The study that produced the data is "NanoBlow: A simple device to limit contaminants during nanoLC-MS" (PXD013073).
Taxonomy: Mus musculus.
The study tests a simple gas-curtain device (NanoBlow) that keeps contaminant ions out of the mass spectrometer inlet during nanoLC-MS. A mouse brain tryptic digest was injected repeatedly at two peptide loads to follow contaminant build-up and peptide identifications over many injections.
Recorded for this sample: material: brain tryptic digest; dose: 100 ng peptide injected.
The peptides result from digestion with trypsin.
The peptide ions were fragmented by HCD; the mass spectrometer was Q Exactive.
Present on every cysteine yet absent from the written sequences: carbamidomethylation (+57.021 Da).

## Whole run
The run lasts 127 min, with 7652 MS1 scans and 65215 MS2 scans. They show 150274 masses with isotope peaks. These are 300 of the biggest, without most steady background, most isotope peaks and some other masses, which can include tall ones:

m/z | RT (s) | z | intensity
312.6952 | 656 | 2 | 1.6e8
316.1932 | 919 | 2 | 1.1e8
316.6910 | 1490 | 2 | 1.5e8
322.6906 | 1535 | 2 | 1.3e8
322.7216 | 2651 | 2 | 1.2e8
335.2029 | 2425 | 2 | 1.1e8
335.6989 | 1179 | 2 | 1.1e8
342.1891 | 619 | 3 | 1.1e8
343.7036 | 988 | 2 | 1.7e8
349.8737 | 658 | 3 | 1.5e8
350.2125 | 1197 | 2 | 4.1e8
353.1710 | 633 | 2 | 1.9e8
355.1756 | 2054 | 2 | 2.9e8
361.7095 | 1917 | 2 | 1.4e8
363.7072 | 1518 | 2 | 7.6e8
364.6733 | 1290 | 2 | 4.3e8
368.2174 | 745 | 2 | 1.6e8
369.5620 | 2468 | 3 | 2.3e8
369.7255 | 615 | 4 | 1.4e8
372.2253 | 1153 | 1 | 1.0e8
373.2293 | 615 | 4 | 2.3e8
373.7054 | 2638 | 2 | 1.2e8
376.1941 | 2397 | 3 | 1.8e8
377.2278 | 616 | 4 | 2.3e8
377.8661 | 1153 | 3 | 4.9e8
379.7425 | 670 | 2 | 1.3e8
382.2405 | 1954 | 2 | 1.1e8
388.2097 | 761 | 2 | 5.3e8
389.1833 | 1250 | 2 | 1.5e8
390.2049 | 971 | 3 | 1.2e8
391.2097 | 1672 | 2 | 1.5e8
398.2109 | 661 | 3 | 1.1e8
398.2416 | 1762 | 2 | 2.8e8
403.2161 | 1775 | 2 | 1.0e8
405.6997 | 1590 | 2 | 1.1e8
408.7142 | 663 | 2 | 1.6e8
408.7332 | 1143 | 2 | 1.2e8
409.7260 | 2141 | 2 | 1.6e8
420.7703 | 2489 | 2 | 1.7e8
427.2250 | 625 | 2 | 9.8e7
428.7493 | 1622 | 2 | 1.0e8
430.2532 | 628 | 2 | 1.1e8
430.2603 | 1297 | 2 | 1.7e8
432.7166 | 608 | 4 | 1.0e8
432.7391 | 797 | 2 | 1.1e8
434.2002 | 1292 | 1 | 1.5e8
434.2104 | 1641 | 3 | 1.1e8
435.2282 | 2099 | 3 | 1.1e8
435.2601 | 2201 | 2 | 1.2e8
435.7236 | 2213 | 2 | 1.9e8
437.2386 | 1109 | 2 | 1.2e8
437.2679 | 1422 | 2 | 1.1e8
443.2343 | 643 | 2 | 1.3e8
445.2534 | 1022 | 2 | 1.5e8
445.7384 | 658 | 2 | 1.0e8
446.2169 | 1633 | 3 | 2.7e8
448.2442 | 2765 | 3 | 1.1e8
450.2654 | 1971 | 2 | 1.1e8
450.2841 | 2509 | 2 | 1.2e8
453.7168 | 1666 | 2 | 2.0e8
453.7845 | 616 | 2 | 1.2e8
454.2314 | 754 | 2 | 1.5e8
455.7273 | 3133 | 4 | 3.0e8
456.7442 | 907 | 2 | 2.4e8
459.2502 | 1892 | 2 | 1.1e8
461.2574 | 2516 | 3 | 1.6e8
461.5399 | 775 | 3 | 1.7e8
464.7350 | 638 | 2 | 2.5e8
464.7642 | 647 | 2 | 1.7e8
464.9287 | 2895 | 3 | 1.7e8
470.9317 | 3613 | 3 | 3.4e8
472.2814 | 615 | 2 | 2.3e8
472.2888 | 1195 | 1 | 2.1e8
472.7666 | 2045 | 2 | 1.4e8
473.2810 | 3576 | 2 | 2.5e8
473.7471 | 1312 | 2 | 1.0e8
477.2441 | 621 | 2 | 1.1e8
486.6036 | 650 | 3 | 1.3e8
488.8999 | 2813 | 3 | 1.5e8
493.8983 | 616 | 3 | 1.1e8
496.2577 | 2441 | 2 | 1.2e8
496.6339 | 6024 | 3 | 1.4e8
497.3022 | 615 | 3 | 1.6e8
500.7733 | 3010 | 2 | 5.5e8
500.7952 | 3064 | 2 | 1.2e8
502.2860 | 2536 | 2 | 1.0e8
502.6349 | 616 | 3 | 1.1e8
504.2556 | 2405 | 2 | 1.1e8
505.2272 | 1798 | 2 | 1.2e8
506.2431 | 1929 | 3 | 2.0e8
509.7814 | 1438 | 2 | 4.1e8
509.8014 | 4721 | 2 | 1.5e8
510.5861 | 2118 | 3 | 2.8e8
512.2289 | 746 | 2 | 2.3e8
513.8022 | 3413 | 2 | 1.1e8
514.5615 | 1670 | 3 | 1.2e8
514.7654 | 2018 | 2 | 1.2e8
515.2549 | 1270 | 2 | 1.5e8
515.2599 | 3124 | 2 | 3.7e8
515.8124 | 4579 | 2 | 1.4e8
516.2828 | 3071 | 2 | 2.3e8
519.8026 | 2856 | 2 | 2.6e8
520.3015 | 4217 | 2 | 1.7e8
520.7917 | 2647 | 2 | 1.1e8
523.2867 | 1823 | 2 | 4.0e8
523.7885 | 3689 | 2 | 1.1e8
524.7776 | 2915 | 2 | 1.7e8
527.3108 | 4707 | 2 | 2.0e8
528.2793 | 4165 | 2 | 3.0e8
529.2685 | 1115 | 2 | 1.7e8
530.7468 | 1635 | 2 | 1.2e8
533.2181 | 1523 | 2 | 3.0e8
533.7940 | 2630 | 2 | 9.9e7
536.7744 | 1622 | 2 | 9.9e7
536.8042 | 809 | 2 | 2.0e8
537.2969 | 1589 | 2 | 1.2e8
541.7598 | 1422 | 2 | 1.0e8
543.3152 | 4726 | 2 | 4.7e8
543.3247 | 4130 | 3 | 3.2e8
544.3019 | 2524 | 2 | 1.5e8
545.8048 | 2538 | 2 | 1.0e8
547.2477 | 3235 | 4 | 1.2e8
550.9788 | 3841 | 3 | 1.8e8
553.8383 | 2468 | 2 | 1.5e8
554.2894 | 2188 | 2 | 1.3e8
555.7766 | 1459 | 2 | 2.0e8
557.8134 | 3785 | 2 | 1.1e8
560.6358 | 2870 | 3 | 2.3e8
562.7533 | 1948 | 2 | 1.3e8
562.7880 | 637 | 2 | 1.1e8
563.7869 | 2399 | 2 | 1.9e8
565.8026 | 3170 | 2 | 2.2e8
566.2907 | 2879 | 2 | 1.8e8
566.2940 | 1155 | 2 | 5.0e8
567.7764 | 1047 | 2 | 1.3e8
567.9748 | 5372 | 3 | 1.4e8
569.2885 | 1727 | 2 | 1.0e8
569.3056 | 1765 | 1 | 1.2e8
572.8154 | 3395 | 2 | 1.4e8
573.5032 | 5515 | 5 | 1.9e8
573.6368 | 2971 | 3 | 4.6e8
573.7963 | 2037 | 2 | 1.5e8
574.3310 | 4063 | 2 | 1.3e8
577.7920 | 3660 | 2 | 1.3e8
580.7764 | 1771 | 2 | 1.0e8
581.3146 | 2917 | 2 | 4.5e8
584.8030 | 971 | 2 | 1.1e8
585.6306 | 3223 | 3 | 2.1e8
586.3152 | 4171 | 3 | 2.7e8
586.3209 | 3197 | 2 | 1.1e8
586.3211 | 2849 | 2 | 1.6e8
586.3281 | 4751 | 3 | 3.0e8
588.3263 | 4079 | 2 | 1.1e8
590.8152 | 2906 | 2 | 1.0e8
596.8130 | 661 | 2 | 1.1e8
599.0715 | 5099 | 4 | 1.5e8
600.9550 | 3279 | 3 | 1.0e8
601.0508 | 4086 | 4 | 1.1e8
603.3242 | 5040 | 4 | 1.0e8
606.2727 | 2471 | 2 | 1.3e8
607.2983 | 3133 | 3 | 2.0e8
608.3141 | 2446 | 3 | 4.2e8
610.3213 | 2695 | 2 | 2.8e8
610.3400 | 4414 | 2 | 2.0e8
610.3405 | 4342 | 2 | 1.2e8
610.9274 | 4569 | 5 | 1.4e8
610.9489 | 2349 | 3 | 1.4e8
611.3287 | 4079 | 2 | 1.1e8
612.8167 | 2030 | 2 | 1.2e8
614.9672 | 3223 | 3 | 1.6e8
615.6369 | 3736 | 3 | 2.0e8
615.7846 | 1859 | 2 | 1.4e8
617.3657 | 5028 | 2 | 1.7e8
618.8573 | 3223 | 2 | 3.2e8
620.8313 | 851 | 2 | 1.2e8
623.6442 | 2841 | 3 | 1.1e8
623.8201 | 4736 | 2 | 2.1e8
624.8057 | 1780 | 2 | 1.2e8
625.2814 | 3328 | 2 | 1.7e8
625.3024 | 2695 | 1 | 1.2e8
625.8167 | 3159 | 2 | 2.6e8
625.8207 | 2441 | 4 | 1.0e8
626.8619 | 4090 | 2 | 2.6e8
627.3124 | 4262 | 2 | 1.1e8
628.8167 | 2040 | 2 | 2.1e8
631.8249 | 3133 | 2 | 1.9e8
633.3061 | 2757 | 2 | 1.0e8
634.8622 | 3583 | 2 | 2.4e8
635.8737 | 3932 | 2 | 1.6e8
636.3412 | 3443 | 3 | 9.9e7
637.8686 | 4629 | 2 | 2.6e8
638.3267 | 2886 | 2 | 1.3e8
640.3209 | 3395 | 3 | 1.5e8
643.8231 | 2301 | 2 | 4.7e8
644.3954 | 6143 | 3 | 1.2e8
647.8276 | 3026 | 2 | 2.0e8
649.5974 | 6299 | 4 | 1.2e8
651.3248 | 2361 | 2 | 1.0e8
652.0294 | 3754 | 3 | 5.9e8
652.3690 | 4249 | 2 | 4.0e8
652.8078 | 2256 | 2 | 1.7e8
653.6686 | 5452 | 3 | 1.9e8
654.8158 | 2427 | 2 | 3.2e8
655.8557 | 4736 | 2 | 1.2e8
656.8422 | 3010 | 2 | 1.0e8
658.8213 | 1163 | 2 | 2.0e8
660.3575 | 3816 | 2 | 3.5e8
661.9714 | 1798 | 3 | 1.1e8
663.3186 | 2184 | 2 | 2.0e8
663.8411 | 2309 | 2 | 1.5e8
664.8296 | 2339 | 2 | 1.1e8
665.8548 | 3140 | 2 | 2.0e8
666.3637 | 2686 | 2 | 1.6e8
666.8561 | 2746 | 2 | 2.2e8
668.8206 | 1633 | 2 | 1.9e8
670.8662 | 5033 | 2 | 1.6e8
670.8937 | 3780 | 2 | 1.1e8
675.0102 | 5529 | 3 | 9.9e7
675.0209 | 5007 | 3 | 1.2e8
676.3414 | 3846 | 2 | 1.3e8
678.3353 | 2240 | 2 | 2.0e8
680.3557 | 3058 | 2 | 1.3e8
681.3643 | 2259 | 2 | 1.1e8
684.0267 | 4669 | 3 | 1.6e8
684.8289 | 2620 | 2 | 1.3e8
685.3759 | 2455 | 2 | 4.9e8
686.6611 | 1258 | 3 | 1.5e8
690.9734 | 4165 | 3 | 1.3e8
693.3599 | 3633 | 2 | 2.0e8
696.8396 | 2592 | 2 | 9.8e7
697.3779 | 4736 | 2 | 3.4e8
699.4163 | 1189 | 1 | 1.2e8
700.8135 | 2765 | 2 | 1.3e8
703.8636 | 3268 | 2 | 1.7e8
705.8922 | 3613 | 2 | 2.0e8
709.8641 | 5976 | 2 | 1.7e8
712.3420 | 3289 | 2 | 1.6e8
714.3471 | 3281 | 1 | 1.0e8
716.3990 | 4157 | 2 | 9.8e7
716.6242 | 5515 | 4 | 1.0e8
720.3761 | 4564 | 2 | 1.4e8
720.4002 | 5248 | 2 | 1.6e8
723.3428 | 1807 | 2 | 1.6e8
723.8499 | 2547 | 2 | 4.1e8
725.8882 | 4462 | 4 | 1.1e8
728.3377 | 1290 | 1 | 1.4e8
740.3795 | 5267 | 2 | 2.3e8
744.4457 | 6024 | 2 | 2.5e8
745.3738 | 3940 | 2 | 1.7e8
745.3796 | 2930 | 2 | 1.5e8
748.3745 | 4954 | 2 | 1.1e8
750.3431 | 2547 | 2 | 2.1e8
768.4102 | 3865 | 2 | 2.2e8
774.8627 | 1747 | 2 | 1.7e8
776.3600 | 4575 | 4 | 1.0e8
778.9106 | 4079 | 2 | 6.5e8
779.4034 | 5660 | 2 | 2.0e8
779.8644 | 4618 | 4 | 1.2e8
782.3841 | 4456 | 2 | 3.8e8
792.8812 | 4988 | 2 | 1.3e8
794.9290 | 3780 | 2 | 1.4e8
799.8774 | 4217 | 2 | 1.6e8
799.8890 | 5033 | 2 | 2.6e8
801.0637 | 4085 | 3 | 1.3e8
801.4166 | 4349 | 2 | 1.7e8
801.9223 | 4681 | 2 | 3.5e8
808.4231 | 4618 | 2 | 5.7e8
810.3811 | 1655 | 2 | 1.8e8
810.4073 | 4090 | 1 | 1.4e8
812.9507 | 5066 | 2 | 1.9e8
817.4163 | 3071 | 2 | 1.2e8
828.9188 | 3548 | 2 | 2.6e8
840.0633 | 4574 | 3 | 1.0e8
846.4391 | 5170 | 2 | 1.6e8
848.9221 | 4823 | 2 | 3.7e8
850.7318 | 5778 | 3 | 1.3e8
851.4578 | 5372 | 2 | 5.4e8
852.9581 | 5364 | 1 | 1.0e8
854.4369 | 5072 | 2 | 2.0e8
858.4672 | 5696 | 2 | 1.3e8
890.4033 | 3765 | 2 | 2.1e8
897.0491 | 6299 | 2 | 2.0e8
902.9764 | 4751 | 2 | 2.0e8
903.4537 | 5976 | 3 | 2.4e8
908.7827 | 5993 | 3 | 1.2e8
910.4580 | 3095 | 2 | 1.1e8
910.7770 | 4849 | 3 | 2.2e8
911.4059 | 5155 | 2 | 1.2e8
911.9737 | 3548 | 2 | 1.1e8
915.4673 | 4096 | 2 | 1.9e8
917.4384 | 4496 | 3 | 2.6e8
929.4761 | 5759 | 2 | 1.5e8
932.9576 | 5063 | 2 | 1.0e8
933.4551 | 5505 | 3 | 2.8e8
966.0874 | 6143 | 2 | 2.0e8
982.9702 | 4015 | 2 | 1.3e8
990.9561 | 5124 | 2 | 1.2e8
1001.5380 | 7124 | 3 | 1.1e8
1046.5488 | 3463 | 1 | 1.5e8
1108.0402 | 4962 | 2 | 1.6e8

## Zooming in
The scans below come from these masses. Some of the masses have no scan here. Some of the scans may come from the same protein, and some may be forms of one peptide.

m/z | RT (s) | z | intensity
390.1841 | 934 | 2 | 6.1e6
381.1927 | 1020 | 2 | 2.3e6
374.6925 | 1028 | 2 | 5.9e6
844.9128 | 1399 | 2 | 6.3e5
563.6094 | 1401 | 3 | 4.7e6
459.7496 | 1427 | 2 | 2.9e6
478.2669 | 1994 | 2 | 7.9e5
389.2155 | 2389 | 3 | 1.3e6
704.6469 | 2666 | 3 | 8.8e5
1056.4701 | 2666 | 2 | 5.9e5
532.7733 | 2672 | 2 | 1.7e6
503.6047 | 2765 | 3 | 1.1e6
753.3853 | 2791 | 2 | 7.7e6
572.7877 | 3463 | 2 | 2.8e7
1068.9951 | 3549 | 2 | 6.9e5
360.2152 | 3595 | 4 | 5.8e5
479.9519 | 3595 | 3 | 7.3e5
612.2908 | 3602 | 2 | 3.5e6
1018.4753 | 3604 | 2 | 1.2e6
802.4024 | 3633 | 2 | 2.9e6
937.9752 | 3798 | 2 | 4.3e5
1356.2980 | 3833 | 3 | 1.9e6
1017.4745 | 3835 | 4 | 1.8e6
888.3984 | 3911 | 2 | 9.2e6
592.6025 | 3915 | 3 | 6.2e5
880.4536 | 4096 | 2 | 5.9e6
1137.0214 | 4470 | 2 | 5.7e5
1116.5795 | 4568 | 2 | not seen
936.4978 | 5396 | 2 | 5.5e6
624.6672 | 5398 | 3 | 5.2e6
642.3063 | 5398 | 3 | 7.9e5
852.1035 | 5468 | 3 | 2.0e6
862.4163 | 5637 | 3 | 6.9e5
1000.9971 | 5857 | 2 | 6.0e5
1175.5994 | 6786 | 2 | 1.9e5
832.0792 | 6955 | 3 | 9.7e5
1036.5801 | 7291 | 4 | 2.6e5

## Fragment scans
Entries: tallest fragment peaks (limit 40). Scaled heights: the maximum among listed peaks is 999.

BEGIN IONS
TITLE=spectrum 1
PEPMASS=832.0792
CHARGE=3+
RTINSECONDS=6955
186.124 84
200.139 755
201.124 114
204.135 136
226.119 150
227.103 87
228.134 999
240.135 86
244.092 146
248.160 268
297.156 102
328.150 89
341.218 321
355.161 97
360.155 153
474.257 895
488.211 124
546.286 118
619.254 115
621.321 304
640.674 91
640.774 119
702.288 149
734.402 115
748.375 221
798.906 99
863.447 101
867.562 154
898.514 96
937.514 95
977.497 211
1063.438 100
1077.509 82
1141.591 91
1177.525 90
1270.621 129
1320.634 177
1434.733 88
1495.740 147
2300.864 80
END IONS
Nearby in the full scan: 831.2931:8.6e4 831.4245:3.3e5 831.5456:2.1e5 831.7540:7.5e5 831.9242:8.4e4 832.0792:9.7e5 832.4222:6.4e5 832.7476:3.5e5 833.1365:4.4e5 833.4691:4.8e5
Assignments:
200.139 → a2
227.103 → internal PE
228.134 → b2
244.092 → internal DQ
248.160 → y2
328.150 → internal PET
341.218 → b3
360.155 → internal PFD
474.257 → y4
488.211 → internal PFDQ
619.254 → internal PFDQM
621.321 → y5
734.402 → y6
863.447 → y7
977.497 → y8
1270.621 → b11-H2O
1320.634 → y11
Best candidate: NIIPFDQMTIDDLNEIFPETK selected as M+1
Estimated confidence: 45%
Alternatives: NIIPFDQ(+0.98)MTIDDLNEIFPETK (confidence 35%); anything else (confidence 20%)

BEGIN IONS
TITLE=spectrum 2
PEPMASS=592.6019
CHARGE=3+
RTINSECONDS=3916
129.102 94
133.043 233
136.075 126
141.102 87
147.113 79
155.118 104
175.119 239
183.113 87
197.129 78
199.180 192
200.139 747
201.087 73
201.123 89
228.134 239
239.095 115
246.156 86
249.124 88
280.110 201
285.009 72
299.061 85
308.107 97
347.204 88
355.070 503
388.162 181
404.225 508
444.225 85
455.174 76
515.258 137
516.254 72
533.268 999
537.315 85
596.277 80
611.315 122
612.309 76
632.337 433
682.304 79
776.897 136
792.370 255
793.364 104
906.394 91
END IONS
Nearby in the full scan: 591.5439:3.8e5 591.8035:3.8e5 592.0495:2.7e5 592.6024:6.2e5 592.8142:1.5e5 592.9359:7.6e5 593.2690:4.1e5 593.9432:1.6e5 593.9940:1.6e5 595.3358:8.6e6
Assignments:
133.043 → imm. C(cam)
175.119 → y1
200.139 → a2
228.134 → b2
246.156 → y2
280.110 → internal CF-CO
308.107 → internal CF
347.204 → y3
388.162 → b3
404.225 → y4
455.174 → internal CFF
515.258 → y5-H2O
533.268 → y5
632.337 → y6
682.304 → b5
792.370 → y7
Best candidate: NICFFSTNCVEGTAR
Estimated confidence: 99%
Alternatives: nothing close

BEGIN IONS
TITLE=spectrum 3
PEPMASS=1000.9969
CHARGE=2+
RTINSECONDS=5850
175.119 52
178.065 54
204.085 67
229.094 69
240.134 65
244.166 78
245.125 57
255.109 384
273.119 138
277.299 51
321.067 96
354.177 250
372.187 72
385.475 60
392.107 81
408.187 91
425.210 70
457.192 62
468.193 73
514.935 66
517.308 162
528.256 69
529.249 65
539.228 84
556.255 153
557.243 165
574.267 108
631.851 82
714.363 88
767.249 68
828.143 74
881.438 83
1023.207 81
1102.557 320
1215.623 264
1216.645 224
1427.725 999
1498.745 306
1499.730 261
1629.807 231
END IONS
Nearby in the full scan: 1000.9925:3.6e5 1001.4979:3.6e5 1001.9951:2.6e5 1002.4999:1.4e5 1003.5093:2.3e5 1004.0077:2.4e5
Assignments:
175.119 → y1
245.125 → a3
255.109 → b3-H2O
273.119 → b3
354.177 → b4-H2O
372.187 → b4
517.308 → y5
556.255 → b6-H2O
557.243 → b6-NH3
574.267 → b6
714.363 → y13++
1102.557 → y10
1427.725 → y13
1498.745 → y14
1629.807 → y15
Best candidate: NGTVMAPDLPEMLDLAGTR
Estimated confidence: 90%
Alternatives: nothing close

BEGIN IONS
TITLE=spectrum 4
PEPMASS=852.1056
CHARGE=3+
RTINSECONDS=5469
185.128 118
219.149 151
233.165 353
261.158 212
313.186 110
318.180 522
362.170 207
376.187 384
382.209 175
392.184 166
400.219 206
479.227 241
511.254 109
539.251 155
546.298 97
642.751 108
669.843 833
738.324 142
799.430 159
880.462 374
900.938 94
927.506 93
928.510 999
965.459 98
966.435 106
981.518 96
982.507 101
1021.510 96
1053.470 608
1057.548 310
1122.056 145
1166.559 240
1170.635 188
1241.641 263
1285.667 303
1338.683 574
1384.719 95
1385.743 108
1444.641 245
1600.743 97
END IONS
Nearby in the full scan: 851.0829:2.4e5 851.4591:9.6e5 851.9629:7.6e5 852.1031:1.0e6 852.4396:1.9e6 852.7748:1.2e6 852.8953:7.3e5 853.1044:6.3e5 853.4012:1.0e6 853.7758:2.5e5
Assignments:
185.128 → b2
313.186 → b3
362.170 → internal PYT
382.209 → b4-H2O
400.219 → b4
669.843 → y11++
880.462 → y7
981.518 → y8
1021.510 → y17++
1241.641 → y10
1338.683 → y11
Best candidate: ALQSLLESLTCPPYTPTQHLER
Estimated confidence: 90%
Alternatives: nothing close
Another precursor seems to contribute: AVFVDLEPTVIDEVR, charge 2, m/z 851.46; its peaks: b3 318.180, y8 928.510, y9 1057.548, y10 1170.635, y11 1285.667

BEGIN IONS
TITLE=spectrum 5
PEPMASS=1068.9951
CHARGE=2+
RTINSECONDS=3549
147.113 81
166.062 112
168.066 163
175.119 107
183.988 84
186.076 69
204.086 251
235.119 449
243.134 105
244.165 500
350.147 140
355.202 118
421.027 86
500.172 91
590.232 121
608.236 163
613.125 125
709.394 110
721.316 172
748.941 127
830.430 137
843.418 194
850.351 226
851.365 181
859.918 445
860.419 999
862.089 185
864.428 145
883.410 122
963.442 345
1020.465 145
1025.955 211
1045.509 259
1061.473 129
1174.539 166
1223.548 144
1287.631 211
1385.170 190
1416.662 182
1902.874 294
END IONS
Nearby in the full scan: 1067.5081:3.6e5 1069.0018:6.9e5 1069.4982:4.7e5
Assignments:
147.113 → y1
235.119 → b2
243.134 → internal EL
244.165 → y2
350.147 → b3
355.202 → y3-H2O
590.232 → b5-H2O
608.236 → b5
721.316 → b6
843.418 → y8
850.351 → b7
963.442 → b8
1020.465 → y18++
1045.509 → y10
1174.539 → y11
1223.548 → b10
1287.631 → y12
1416.662 → y13
1902.874 → y17
Best candidate: PHDEELEIEMAAEAQAEPK
Estimated confidence: 99%
Alternatives: nothing close

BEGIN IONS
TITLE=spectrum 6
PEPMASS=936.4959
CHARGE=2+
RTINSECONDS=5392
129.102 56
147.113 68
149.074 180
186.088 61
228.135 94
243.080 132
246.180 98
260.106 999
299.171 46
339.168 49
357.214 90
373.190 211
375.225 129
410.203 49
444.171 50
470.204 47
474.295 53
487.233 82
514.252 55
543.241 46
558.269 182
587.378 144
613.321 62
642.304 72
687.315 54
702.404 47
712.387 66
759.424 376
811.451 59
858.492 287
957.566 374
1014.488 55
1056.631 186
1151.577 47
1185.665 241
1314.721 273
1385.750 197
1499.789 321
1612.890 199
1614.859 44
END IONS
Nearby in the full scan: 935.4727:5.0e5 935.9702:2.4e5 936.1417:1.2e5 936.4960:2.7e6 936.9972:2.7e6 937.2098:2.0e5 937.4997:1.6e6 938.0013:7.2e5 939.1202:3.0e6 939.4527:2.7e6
Assignments:
129.102 → y1-H2O
147.113 → y1
186.088 → internal NA
228.135 → internal IN
243.080 → b2-NH3
246.180 → y2
260.106 → b2
299.171 → internal INA
357.214 → y3-H2O
373.190 → b3
375.225 → y3
444.171 → internal NAEE
470.204 → b4-NH3
474.295 → y4
487.233 → b4
558.269 → b5
587.378 → y5
687.315 → b6
702.404 → y6
759.424 → y7
858.492 → y8
957.566 → y9
1014.488 → b9
1056.631 → y10
1185.665 → y11
1314.721 → y12
1385.750 → y13
1499.789 → y14
1612.890 → y15
Best candidate: MQINAEEVVVGDLVEVK
Estimated confidence: 99%
Alternatives: nothing close

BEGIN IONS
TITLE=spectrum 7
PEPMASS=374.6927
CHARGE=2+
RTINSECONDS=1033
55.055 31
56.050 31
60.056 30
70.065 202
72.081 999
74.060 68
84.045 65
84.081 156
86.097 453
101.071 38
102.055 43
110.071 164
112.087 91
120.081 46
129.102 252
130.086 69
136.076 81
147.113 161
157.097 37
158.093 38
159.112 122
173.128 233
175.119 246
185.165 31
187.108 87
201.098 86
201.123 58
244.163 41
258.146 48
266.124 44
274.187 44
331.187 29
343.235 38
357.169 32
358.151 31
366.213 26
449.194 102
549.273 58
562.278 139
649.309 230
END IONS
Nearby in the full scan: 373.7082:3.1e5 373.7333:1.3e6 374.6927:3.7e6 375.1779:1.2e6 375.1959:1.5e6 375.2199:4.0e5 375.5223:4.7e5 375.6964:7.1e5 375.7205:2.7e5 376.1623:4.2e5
Assignments:
72.081 → imm. V
84.045 → imm. Q-NH3
101.071 → imm. Q
112.087 → imm. R-NH3
158.093 → y1-NH3
159.112 → a2
175.119 → y1
187.108 → b2
258.146 → b3
562.278 → y5
649.309 → y6
Best candidate: VSAQMGR
Estimated confidence: 90%
Alternatives: nothing close

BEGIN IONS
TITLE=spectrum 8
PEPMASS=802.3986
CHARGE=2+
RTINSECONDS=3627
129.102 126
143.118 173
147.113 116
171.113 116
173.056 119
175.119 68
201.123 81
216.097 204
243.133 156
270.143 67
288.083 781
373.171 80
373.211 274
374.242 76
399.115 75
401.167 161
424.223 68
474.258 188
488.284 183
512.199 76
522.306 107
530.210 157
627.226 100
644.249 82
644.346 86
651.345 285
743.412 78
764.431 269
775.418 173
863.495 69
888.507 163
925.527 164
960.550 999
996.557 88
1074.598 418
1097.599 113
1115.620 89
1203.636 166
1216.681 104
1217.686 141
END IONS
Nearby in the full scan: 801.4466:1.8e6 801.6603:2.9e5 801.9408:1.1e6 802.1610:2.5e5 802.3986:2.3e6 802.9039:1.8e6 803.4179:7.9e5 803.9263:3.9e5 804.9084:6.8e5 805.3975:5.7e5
Assignments:
129.102 → y1-H2O
147.113 → y1
173.056 → b2
243.133 → internal LE
288.083 → b3
373.171 → a4
374.242 → y4
401.167 → b4
488.284 → y5
512.199 → b5-H2O
530.210 → b5
627.226 → b6-NH3
644.249 → b6
651.345 → y6
764.431 → y7
863.495 → y8
960.550 → y9
1074.598 → y10
1203.636 → y11
Best candidate: DGDLENPVLYNGAVK
Estimated confidence: 99%
Alternatives: nothing close
Another precursor seems to contribute: GISQTNLITTVTPEK, charge 2, m/z 801.44; its peaks: b2 171.113, y3 373.211, y4 474.258, y7 775.418, y8 888.507, y11 1216.681

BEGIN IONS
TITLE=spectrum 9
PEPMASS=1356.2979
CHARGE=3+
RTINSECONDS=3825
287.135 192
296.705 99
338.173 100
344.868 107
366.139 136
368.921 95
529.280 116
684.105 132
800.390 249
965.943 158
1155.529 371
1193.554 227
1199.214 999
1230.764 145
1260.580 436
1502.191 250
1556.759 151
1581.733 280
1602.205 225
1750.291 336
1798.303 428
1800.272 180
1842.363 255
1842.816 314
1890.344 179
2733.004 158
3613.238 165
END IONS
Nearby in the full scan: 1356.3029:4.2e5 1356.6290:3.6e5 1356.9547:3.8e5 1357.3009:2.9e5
Assignments:
287.135 → b3
529.280 → y4
800.390 → y7
965.943 → y17++
1155.529 → y10
1260.580 → y35+++
1581.733 → y14
1798.303 → y33++
1890.344 → y35++
Best candidate: ASQPSPPAQEAGYSTLAQSYTPDHPSELPEEPSSPQER selected as M+1
Estimated confidence: 30%
Alternatives: ASQPSPPAQEAGYSTLAQ(+0.98)SYTPDHPSELPEEPSSPQER (confidence 20%); anything else (confidence 50%)

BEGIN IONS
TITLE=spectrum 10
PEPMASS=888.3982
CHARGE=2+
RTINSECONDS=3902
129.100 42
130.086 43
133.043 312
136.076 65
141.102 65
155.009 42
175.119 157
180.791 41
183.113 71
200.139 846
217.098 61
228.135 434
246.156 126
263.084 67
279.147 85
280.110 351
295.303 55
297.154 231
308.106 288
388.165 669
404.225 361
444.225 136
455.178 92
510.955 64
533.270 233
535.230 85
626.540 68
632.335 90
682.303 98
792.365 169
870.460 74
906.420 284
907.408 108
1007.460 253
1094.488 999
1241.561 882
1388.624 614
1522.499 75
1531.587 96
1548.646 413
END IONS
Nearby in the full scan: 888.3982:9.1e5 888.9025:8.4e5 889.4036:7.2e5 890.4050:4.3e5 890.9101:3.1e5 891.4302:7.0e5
The same neutral mass as scan 2, in a different charge state and at about the same time. Recurring here: scan 2's b3, b5, y1, y2, y4, y5, y6 and y7.
Assignments:
133.043 → imm. C(cam)
175.119 → y1
200.139 → a2
228.135 → b2
246.156 → y2
280.110 → internal CF-CO
308.106 → internal CF
388.165 → b3
404.225 → y4
455.178 → internal CFF
533.270 → y5
535.230 → b4
632.335 → y6
682.303 → b5
792.365 → y7
906.420 → y8
1007.460 → y9
1094.488 → y10
1241.561 → y11
1388.624 → y12
1548.646 → y13
Best candidate: NICFFSTNCVEGTAR
Estimated confidence: 99%
Alternatives: nothing close

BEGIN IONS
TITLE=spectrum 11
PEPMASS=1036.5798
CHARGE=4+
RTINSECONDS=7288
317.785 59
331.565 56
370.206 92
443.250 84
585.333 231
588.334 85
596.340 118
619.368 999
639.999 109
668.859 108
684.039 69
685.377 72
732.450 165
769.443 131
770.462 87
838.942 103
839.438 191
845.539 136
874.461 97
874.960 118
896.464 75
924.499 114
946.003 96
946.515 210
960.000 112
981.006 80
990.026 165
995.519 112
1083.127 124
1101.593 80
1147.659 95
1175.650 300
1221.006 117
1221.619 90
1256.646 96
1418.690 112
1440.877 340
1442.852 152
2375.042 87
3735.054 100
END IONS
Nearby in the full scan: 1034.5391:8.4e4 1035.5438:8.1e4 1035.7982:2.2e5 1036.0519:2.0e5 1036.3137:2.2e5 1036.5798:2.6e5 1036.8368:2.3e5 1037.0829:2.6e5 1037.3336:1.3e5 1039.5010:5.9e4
Assignments:
370.206 → b4
443.250 → internal ELSI
588.334 → b11++
596.340 → internal PSLNAI
619.368 → y5
685.377 → b13++
732.450 → y6
845.539 → y7
946.515 → b17++
981.006 → b18-H2O++
990.026 → b18++
1083.127 → y20++
1147.659 → a11
1175.650 → b11
1221.006 → y33+++
1440.877 → y13
Best candidate: LGAQLPNDRPLPPLFN(+0.98)FSPGELSIQPSLNAILIPPHLR
Estimated confidence: 70%
Alternatives: LGAQLPNDRPLPPLFNFSPGELSIQPSLNAILIPPHLR selected as M+1 (confidence 10%); anything else (confidence 20%)

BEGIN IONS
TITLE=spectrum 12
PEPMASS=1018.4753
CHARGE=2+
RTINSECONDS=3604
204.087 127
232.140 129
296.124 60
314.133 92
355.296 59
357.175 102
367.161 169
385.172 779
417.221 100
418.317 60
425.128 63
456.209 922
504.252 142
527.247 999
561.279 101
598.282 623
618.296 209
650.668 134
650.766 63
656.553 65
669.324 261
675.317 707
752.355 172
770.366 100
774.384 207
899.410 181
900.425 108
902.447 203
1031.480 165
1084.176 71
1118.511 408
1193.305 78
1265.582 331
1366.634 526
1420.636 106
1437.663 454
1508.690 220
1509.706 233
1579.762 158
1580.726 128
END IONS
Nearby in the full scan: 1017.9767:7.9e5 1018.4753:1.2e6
Assignments: nothing assigned
Best candidate: no confident match

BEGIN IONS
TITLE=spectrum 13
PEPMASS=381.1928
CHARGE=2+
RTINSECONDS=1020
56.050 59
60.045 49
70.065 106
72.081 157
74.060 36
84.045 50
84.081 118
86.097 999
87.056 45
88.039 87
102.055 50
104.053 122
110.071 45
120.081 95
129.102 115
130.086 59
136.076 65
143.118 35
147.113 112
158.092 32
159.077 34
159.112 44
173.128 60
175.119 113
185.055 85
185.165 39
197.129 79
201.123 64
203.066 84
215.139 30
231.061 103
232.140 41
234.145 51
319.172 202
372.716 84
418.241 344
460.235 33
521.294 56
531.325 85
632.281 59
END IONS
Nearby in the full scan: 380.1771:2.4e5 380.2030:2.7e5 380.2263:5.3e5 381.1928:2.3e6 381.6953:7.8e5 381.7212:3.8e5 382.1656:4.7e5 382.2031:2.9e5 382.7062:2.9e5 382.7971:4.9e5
Assignments:
60.045 → imm. S
72.081 → imm. V
86.097 → imm. L/I
88.039 → a1
158.092 → y1-NH3
175.119 → y1
203.066 → a2
231.061 → b2
232.140 → y2
319.172 → y3
418.241 → y4
531.325 → y5
Best candidate: DDIVSGR
Estimated confidence: 99%
Alternatives: nothing close

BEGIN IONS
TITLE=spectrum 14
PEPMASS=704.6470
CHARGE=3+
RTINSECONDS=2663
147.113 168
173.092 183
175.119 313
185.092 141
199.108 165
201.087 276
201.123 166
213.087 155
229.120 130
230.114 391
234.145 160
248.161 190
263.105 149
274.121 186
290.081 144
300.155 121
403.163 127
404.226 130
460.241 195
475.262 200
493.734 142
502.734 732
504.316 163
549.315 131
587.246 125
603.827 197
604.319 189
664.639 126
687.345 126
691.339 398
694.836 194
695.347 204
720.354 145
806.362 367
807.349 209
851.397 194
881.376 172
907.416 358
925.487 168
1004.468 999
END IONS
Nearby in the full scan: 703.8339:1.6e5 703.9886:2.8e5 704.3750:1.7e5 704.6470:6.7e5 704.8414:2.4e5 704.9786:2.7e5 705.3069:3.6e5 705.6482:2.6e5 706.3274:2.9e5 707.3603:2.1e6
Assignments:
173.092 → internal AT
175.119 → y1
199.108 → internal TP
201.087 → internal EA
230.114 → internal TQ
274.121 → b2
290.081 → internal CE
300.155 → internal TPT
403.163 → b3
404.226 → y3
475.262 → y4
493.734 → y9-H2O++
502.734 → y9++
691.339 → y6
806.362 → y7
807.349 → b6
907.416 → y8
1004.468 → y9
Best candidate: ICEQFEAETPTDSEATQR
Estimated confidence: 99%
Alternatives: nothing close

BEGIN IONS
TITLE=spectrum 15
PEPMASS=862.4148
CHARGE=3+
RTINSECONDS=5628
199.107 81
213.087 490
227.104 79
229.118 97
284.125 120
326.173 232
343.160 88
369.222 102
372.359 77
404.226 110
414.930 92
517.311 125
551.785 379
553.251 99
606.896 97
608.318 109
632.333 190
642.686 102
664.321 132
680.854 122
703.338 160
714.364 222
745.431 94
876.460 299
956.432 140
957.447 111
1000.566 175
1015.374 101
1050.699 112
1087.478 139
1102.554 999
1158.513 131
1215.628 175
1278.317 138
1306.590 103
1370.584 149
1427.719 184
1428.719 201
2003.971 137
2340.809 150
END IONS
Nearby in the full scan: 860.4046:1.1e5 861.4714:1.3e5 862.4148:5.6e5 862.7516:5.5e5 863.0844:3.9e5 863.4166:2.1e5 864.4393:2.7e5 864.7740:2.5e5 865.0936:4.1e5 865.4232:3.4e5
Relative to scan 3, this peptide measures about 584.24 Da heavier. Recurring here: scan 3's y5, y10, y13 and y13++. Shifted by that mass: that scan's b4 to 956.432 (b8 here), b6 to 1158.513 (b10 here).
Assignments:
199.107 → internal PE-CO
213.087 → internal PD
227.104 → internal PE
229.118 → internal DL
284.125 → b4-NH3++
326.173 → internal PDL
404.226 → y4
517.311 → y5
551.785 → y10++
608.318 → y11++
632.333 → y6
714.364 → y13++
745.431 → y7
876.460 → y8
956.432 → b8
1087.478 → b9
1102.554 → y10
1158.513 → b10
1215.628 → y11
1370.584 → b12
1427.719 → y13
1428.719 → y13 isotope
Best candidate: EYYKN(+0.98)GTVMAPDLPEMLDLAGTR
Estimated confidence: 80%
Alternatives: anything else (confidence 20%)

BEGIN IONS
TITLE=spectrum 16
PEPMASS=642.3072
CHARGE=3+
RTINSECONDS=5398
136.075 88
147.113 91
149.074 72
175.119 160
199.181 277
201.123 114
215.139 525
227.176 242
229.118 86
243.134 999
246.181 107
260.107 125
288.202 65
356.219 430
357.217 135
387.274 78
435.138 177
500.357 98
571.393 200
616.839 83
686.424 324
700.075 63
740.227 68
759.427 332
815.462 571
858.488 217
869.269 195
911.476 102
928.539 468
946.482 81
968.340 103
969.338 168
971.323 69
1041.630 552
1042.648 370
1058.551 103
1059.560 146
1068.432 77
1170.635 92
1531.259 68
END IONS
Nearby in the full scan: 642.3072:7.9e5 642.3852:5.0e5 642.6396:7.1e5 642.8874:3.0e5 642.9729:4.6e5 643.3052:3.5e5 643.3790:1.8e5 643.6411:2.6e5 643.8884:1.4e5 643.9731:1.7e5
Compared with scan 6, the neutral mass is about 52.92 Da heavier. Shared peaks include that scan's b2, y1, y2, y7 and y8. Moved by the same mass: that scan's b6 to 740.227.
Assignments:
147.113 → y1
246.181 → y2
260.107 → b2
357.217 → y3-H2O
740.227 → b6
759.427 → y7
858.488 → y8
869.269 → b7
968.340 → b8
Best candidate: MQINAEEVVVGDLVEVK with an iron(III) ion in place of three protons (+52.911 Da) (unlocalised)
Estimated confidence: 90%
Alternatives: nothing close

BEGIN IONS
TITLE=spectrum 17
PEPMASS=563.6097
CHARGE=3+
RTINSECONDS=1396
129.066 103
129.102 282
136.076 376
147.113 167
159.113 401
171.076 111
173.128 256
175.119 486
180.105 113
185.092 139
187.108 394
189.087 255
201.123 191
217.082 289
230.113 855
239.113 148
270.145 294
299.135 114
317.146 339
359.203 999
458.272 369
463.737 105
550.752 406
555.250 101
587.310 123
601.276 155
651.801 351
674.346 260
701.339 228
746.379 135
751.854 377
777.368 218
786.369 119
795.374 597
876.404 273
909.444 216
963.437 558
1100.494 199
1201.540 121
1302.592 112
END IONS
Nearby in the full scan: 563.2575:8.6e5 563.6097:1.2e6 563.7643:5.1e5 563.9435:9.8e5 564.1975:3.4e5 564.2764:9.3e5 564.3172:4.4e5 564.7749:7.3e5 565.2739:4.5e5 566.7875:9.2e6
Assignments:
159.113 → a2
171.076 → internal ST-H2O
173.128 → internal TV-CO
175.119 → y1
180.105 → y3++
185.092 → internal PS
187.108 → b2
189.087 → internal ST
201.123 → internal TV
217.082 → internal SE
239.113 → internal TH
270.145 → b3-H2O
359.203 → y3
458.272 → y4
550.752 → y10++
587.310 → y5
601.276 → y11++
651.801 → y12++
674.346 → y6
701.339 → y13++
751.854 → y14++
786.369 → y15-H2O++
795.374 → y15++
876.404 → y8
963.437 → y9
1100.494 → y10
1201.540 → y11
1302.592 → y12
Best candidate: VSTVTTHSSDSEVPSR
Estimated confidence: 99%
Alternatives: nothing close

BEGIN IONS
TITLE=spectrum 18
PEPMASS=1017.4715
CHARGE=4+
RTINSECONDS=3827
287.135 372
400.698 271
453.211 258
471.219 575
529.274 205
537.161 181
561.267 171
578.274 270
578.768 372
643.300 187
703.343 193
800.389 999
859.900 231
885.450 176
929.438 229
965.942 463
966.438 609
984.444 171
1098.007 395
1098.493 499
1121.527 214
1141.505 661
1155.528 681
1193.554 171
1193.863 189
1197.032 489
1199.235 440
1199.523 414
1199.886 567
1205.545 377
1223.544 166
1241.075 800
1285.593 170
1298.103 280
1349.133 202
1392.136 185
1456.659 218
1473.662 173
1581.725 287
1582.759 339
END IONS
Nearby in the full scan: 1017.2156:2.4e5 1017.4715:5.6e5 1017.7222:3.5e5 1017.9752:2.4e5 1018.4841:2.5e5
Assignments:
287.135 → b3
400.698 → y7++
453.211 → b5-H2O
471.219 → b5
529.274 → y4
578.274 → y10++
703.343 → y6
800.389 → y7
859.900 → y15++
929.438 → y8
965.942 → y17++
966.438 → y17++ isotope
1098.007 → y19++
1121.527 → b12
1141.505 → y20++
1155.528 → y10
1197.032 → y21-NH3++
1199.235 → y33+++
1205.545 → y21++
1241.075 → y22++
1581.725 → y14
Best candidate: ASQPSPPAQEAGYSTLAQSYTPDHPSELPEEPSSPQER selected as M+1
Estimated confidence: 75%
Alternatives: anything else (confidence 25%)

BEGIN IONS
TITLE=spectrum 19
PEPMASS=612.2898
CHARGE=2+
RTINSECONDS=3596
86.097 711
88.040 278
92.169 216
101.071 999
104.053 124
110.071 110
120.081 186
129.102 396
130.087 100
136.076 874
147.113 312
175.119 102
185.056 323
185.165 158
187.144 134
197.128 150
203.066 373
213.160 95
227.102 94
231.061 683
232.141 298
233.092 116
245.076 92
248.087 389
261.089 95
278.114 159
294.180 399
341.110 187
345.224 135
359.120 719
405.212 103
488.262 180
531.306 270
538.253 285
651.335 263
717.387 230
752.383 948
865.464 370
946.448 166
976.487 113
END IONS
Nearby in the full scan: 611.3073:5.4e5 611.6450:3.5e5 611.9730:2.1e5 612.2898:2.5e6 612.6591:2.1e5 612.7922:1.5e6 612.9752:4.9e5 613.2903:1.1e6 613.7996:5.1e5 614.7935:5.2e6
Assignments:
86.097 → imm. L/I
88.040 → a1
101.071 → imm. Q
120.081 → imm. F
129.102 → y1-H2O
130.087 → y1-NH3
147.113 → y1
203.066 → a2
231.061 → b2
245.076 → internal DE
294.180 → y2
341.110 → b3-H2O
359.120 → b3
405.212 → y3-H2O
488.262 → y8-H2O++
538.253 → y4
651.335 → y5
752.383 → y6
865.464 → y7
Best candidate: DDQITLDEFK
Estimated confidence: 99%
Alternatives: nothing close

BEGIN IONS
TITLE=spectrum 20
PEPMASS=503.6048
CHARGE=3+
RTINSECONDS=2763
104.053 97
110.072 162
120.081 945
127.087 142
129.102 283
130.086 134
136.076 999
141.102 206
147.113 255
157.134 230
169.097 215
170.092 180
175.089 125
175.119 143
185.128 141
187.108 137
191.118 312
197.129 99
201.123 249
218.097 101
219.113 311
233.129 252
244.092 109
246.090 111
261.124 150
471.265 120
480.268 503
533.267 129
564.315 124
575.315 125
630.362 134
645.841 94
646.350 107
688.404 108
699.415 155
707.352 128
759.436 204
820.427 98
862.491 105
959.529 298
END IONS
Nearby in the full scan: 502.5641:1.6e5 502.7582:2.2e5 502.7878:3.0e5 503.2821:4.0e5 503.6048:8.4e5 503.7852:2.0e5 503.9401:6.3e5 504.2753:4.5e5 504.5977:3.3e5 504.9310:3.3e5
Assignments:
120.081 → imm. F
129.102 → y1-H2O
130.086 → y1-NH3
136.076 → imm. Y
141.102 → internal PA-CO
147.113 → y1
169.097 → internal PA
191.118 → a2
219.113 → b2
233.129 → internal YP-CO
261.124 → internal YP
471.265 → y8-H2O++
480.268 → y8++
564.315 → y10++
645.841 → y11++
699.415 → y6
959.529 → y8
Best candidate: FAYPAPYTTRPPK
Estimated confidence: 99%
Alternatives: nothing close

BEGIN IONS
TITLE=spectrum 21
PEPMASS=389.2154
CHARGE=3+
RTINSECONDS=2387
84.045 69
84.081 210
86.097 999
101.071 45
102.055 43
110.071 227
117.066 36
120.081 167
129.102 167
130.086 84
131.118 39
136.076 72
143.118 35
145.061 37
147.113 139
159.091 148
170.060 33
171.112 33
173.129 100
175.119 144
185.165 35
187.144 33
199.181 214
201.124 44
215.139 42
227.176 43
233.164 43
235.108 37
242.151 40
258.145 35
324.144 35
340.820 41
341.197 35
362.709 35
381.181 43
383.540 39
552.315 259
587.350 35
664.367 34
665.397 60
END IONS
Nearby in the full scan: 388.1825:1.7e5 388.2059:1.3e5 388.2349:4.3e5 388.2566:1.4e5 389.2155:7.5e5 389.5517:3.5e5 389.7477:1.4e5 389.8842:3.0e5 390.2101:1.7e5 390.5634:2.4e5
Assignments:
84.045 → imm. E-H2O
86.097 → imm. L/I
102.055 → imm. E
110.071 → imm. H
117.066 → a2
145.061 → b2
175.119 → y1
341.197 → y9+++
362.709 → y6++
383.540 → parent-NH3+++
587.350 → y5
Best candidate: GSPSLHAVLER
Estimated confidence: 70%
Alternatives: anything else (confidence 30%)

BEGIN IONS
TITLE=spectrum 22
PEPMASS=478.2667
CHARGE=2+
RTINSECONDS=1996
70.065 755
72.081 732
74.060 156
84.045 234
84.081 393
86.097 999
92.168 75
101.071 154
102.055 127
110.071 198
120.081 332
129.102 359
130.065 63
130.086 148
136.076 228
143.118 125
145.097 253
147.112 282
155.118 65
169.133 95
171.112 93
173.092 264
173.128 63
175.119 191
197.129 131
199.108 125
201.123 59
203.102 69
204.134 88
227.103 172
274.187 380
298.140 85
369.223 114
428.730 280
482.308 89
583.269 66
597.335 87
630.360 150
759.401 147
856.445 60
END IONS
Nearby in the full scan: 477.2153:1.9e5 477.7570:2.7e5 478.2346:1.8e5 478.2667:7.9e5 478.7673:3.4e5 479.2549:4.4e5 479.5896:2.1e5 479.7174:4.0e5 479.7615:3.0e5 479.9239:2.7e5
Assignments:
70.065 → imm. P
72.081 → imm. V
84.045 → imm. E-H2O
102.055 → imm. E
169.133 → a2
175.119 → y1
197.129 → b2
274.187 → y2
298.140 → internal PEA
428.730 → y8++
583.269 → internal PEAVAD
630.360 → y6
759.401 → y7
856.445 → y8
Best candidate: VPEAVADVR
Estimated confidence: 99%
Alternatives: nothing close

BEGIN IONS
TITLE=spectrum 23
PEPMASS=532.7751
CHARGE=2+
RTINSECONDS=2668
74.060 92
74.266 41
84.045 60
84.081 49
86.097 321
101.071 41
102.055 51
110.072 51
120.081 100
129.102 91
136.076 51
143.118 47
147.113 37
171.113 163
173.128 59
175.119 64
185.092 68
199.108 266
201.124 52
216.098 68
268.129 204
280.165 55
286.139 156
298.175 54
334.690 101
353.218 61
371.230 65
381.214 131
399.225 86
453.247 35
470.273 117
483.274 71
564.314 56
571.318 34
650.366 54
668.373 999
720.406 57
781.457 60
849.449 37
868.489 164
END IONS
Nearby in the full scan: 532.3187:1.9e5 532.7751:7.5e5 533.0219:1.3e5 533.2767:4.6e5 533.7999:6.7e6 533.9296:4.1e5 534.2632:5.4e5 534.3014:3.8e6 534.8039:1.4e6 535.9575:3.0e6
Assignments:
74.060 → a1
84.045 → imm. E-H2O
86.097 → imm. L/I
102.055 → imm. E
120.081 → imm. F
175.119 → y1
216.098 → b2
564.314 → y4
720.406 → y6
849.449 → y7
Best candidate: TNEGVIEFR
Estimated confidence: 99%
Alternatives: nothing close

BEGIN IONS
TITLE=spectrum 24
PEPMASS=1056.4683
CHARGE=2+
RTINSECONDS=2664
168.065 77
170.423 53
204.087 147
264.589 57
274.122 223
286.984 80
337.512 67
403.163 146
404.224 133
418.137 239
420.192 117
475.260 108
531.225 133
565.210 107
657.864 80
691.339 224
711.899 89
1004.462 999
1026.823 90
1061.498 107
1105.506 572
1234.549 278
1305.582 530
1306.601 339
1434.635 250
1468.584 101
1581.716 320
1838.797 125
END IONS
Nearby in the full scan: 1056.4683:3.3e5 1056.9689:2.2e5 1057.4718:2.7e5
The same neutral mass as scan 14, in a different charge state and at about the same time. Shared peaks include scan 14's b2, b3, y3, y4, y6 and y9.
Assignments:
274.122 → b2
403.163 → b3
404.224 → y3
418.137 → internal CEQ
475.260 → y4
531.225 → b4
691.339 → y6
1004.462 → y9
1105.506 → y10
1234.549 → y11
1305.582 → y12
1434.635 → y13
1581.716 → y14
1838.797 → y16
Best candidate: ICEQFEAETPTDSEATQR
Estimated confidence: 99%
Alternatives: nothing close

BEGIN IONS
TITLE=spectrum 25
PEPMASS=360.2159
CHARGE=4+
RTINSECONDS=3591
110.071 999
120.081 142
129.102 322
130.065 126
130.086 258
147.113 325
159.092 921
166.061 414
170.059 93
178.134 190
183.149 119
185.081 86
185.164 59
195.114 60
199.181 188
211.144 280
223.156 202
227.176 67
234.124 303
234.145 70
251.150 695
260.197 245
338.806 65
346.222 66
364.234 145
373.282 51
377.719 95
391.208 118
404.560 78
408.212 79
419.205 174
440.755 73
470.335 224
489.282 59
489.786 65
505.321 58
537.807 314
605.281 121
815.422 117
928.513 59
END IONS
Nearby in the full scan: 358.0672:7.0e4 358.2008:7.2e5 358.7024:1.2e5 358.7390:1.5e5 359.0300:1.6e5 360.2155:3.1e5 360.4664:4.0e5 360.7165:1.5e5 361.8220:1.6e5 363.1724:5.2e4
Assignments:
110.071 → imm. H
129.102 → y1-H2O
130.086 → y1-NH3
147.113 → y1
159.092 → imm. W
183.149 → internal PL-CO
195.114 → internal PP
199.181 → a2
211.144 → internal PL
223.156 → internal LH-CO
227.176 → b2
251.150 → internal LH
260.197 → y2
346.222 → b3-H2O
364.234 → b3
373.282 → y3
404.560 → y10+++
419.205 → internal HPPS
440.755 → y7++
470.335 → y4
489.282 → y8++
489.786 → y8++ isotope
537.807 → y9++
605.281 → internal PPSHW
Best candidate: LLHPPSHWPLIK
Estimated confidence: 99%
Alternatives: nothing close

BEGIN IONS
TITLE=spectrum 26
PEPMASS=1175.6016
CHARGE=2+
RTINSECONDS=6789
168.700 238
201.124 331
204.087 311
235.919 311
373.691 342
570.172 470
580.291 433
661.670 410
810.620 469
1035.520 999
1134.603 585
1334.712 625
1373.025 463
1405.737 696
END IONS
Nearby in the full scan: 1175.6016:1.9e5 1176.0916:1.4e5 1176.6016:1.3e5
Assignments:
201.124 → internal SL
580.291 → y6
1035.520 → y11
1134.603 → y12
1334.712 → y14
1405.737 → y15
Best candidate: GLGSDLDSSLASLVGN(+0.98)LGISGTTSK
Estimated confidence: 55%
Alternatives: anything else (confidence 45%)

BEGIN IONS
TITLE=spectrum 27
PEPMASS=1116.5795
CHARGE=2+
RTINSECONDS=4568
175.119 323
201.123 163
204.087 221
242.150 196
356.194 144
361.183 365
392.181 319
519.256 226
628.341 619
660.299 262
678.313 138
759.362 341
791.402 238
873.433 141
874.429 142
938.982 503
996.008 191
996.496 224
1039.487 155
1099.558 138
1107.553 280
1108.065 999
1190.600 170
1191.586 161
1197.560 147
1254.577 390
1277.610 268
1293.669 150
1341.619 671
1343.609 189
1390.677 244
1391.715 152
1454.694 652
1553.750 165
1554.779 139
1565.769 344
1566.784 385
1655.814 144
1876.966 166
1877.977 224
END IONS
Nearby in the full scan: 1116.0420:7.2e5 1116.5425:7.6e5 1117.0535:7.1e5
Assignments:
201.123 → y2-NH3
242.150 → b2
356.194 → b3
938.982 → y17++
996.008 → y18++
1108.065 → parent-NH3++
1293.669 → y11
1565.769 → y14
1566.784 → y14 isotope
1876.966 → y17
1877.977 → y17 isotope
Best candidate: QINPTLGSQEDFKDLLQSAK
Estimated confidence: 60%
Alternatives: anything else (confidence 40%)

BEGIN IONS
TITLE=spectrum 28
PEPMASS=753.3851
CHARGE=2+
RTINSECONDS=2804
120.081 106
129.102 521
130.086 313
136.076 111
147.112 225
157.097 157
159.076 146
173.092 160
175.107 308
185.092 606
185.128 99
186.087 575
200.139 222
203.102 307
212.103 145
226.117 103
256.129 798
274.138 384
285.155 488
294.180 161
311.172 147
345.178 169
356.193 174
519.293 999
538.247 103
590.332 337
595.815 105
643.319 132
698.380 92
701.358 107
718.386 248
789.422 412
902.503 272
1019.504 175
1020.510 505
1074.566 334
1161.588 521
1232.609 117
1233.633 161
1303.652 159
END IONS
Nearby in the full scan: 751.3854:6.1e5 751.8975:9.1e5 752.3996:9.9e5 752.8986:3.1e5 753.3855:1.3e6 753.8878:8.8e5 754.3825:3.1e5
Assignments:
120.081 → imm. F
129.102 → y1-H2O
130.086 → y1-NH3
147.112 → y1
159.076 → internal AS
173.092 → internal TA
175.107 → a2
185.092 → b2-H2O
185.128 → internal LA
203.102 → b2
226.117 → internal APG
256.129 → b3-H2O
274.138 → b3
294.180 → y2
345.178 → b4
519.293 → y5
590.332 → y6
643.319 → y14-H2O++
701.358 → y7-NH3
718.386 → y7
789.422 → y8
902.503 → y9
1074.566 → y11
1161.588 → y12
1232.609 → y13
1303.652 → y14
Best candidate: TTAASGDLAQAPGAFK
Estimated confidence: 99%
Alternatives: nothing close
Another precursor seems to contribute: ANVAKPGLVDDFEK, charge 2, m/z 751.90; its peaks: b2 186.087, b3 285.155, b4 356.193, y4 538.247, y9 1019.504

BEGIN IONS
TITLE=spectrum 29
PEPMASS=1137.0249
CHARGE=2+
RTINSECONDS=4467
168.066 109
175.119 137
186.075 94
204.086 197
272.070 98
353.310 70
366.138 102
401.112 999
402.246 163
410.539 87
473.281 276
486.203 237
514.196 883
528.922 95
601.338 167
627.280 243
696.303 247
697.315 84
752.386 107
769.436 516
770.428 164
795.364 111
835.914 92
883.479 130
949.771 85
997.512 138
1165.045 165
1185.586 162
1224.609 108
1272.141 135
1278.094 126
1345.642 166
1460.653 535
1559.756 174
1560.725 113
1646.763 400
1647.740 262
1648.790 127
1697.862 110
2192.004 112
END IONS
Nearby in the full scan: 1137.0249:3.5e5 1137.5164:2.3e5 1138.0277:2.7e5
Assignments:
175.119 → y1
272.070 → b2
401.112 → b3
402.246 → y3
473.281 → y4
486.203 → a4
514.196 → b4
601.338 → y5
627.280 → b5
696.303 → b6-H2O
769.436 → y7
795.364 → b7-H2O
883.479 → y8
997.512 → y9
1185.586 → y11
1345.642 → y12
1460.653 → y13
1646.763 → y15
Best candidate: CQ(-17.03)EILSVDCSTNNPAQANLR
Estimated confidence: 75%
Alternatives: anything else (confidence 25%)

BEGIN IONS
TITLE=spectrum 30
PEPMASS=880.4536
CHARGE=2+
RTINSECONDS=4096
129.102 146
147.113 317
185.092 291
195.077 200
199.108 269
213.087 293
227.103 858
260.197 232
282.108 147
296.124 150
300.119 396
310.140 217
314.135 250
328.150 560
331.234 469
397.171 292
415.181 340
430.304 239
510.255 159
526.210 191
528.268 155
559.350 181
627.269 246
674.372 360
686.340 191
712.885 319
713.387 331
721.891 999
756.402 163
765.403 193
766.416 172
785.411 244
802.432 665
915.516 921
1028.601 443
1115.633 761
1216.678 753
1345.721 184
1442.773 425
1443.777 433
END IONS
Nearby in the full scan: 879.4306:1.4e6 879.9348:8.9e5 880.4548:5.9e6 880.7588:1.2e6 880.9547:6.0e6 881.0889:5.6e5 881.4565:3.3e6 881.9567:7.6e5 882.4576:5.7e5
Assignments:
129.102 → y1-H2O
147.113 → y1
185.092 → internal SP
199.108 → internal PE-CO
213.087 → b2-H2O
227.103 → internal PE
260.197 → y2
296.124 → internal SPE-H2O
300.119 → b3-H2O
310.140 → internal PET-H2O
314.135 → internal SPE
328.150 → internal PET
331.234 → y3
397.171 → b4-H2O
415.181 → b4
430.304 → y4
526.210 → b5-H2O
528.268 → internal PETSL
559.350 → y5
674.372 → y6
712.885 → y13-H2O++
713.387 → y13-H2O++ isotope
721.891 → y13++
756.402 → y14-H2O++
765.403 → y14++
785.411 → y7-NH3
802.432 → y7
915.516 → y8
1028.601 → y9
1115.633 → y10
1216.678 → y11
1345.721 → y12
1442.773 → y13
1443.777 → y13 isotope
Best candidate: ETSPETSLIQDEVALK
Estimated confidence: 99%
Alternatives: nothing close

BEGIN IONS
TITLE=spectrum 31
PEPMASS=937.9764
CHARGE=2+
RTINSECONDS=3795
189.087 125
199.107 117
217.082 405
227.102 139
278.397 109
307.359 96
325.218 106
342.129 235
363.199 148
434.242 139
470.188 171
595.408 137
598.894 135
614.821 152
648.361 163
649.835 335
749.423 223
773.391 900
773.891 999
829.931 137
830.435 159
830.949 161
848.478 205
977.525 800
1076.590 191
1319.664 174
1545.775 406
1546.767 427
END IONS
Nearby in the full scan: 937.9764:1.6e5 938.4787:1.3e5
Assignments:
189.087 → a2
199.107 → internal PE-CO
217.082 → b2
227.102 → internal PE
342.129 → internal PED
363.199 → y3
434.242 → y4
470.188 → internal PEDQ
648.361 → y6
749.423 → y7
773.391 → y14++
773.891 → y14++ isotope
829.931 → y15++
830.435 → y15++ isotope
848.478 → y8
977.525 → y9
1076.590 → y10
1319.664 → y12
1545.775 → y14
1546.767 → y14 isotope
Best candidate: SELPEDQVEVTTLASTR
Estimated confidence: 99%
Alternatives: nothing close

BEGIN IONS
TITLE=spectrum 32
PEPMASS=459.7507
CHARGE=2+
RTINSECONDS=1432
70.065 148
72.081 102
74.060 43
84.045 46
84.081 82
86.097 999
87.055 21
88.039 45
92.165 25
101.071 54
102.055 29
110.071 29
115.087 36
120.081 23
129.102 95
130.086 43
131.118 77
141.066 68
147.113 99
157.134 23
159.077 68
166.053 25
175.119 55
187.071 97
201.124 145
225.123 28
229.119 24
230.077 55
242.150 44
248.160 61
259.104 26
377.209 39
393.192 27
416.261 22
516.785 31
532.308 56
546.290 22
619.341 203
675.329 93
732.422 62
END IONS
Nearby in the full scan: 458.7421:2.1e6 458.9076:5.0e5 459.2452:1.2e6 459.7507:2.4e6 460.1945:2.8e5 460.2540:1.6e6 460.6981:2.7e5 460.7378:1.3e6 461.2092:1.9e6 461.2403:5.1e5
Assignments:
74.060 → imm. T
84.081 → imm. K-NH3
86.097 → imm. L/I
87.055 → imm. N
88.039 → imm. D
129.102 → y1-H2O
130.086 → y1-NH3
147.113 → y1
159.077 → a2
187.071 → b2
201.124 → internal IS
229.119 → internal DI
248.160 → y2
259.104 → internal SGN
532.308 → y5
619.341 → y6
732.422 → y7
Best candidate: ADISGNITK
Estimated confidence: 99%
Alternatives: nothing close

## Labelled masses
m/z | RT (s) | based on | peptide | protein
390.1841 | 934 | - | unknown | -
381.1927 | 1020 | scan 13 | DDIVSGR | Epb41l3
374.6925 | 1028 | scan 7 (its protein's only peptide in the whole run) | VSAQMGR | Dnah11 (rests on one peptide)
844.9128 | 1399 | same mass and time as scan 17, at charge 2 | VSTVTTHSSDSEVPSR | Clu
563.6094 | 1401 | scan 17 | VSTVTTHSSDSEVPSR | Clu
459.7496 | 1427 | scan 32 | ADISGNITK | Gltp
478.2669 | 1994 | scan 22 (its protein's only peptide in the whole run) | VPEAVADVR | Fdx1 (rests on one peptide)
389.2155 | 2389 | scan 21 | GSPSLHAVLER (uncertain) | Dagla, if the peptide is right
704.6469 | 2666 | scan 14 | ICEQFEAETPTDSEATQR | Pex19
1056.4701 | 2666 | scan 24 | ICEQFEAETPTDSEATQR | Pex19
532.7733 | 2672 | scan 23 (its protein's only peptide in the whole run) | TNEGVIEFR | Srsf6 (rests on one peptide)
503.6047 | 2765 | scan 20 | FAYPAPYTTRPPK | Mpp1
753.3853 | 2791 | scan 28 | TTAASGDLAQAPGAFK | Map2
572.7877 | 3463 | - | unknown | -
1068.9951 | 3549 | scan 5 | PHDEELEIEMAAEAQAEPK | Map2
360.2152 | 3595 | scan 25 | LLHPPSHWPLIK | Ctnnb1
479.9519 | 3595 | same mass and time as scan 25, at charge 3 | LLHPPSHWPLIK | Ctnnb1
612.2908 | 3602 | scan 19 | DDQITLDEFK | Vsnl1
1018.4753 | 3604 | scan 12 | unknown | -
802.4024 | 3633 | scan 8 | DGDLENPVLYNGAVK | Erp29
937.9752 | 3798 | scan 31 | SELPEDQVEVTTLASTR | Dagla
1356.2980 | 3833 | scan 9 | ASQPSPPAQEAGYSTLAQSYTPDHPSELPEEPSSPQER selected as M+1 (only a guess) | Map2, if the peptide is right
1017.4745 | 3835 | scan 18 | ASQPSPPAQEAGYSTLAQSYTPDHPSELPEEPSSPQER selected as M+1 (uncertain) | Map2, if the peptide is right
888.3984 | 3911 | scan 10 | NICFFSTNCVEGTAR | Atp1a2
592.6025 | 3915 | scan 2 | NICFFSTNCVEGTAR | Atp1a2
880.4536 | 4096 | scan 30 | ETSPETSLIQDEVALK | Map2
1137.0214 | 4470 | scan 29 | CQ(-17.03)EILSVDCSTNNPAQANLR (uncertain) | Clu, if the peptide is right
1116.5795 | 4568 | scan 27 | QINPTLGSQEDFKDLLQSAK (uncertain) | Slc3a2, if the peptide is right
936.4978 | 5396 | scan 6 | MQINAEEVVVGDLVEVK | Atp1a2
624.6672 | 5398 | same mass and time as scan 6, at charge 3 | MQINAEEVVVGDLVEVK | Atp1a2
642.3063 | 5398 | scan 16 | MQINAEEVVVGDLVEVK with an iron(III) ion in place of three protons (+52.911 Da); the site is not settled | Atp1a2
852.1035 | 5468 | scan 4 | ALQSLLESLTCPPYTPTQHLER | Cyria
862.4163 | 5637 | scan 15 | EYYKN(+0.98)GTVMAPDLPEMLDLAGTR (uncertain) | Map2, if the peptide is right
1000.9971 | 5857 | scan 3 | NGTVMAPDLPEMLDLAGTR | Map2
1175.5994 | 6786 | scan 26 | GLGSDLDSSLASLVGN(+0.98)LGISGTTSK (uncertain) | Snap91, if the peptide is right
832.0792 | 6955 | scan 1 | NIIPFDQMTIDDLNEIFPETK selected as M+1 (only a guess) | Atp5pd, if the peptide is right
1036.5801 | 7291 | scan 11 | LGAQLPNDRPLPPLFN(+0.98)FSPGELSIQPSLNAILIPPHLR (uncertain) | Gsk3a, if the peptide is right

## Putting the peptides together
- Scans 2, 6, 10 and 16: 2 peptides of Sodium/potassium-transporting ATPase subunit alpha-2 (Atp1a2, Q6PIE5). These scans cover residues 176-192 and 239-253 of its 1020 residues.
- Scans 3, 5, 28 and 30: 4 peptides of Microtubule-associated protein 2 (Map2, P20357). These scans cover residues 800-818, 1159-1174, 1331-1349 and 1511-1526 of its 1828 residues. Scans 9, 15 and 18 may belong here too.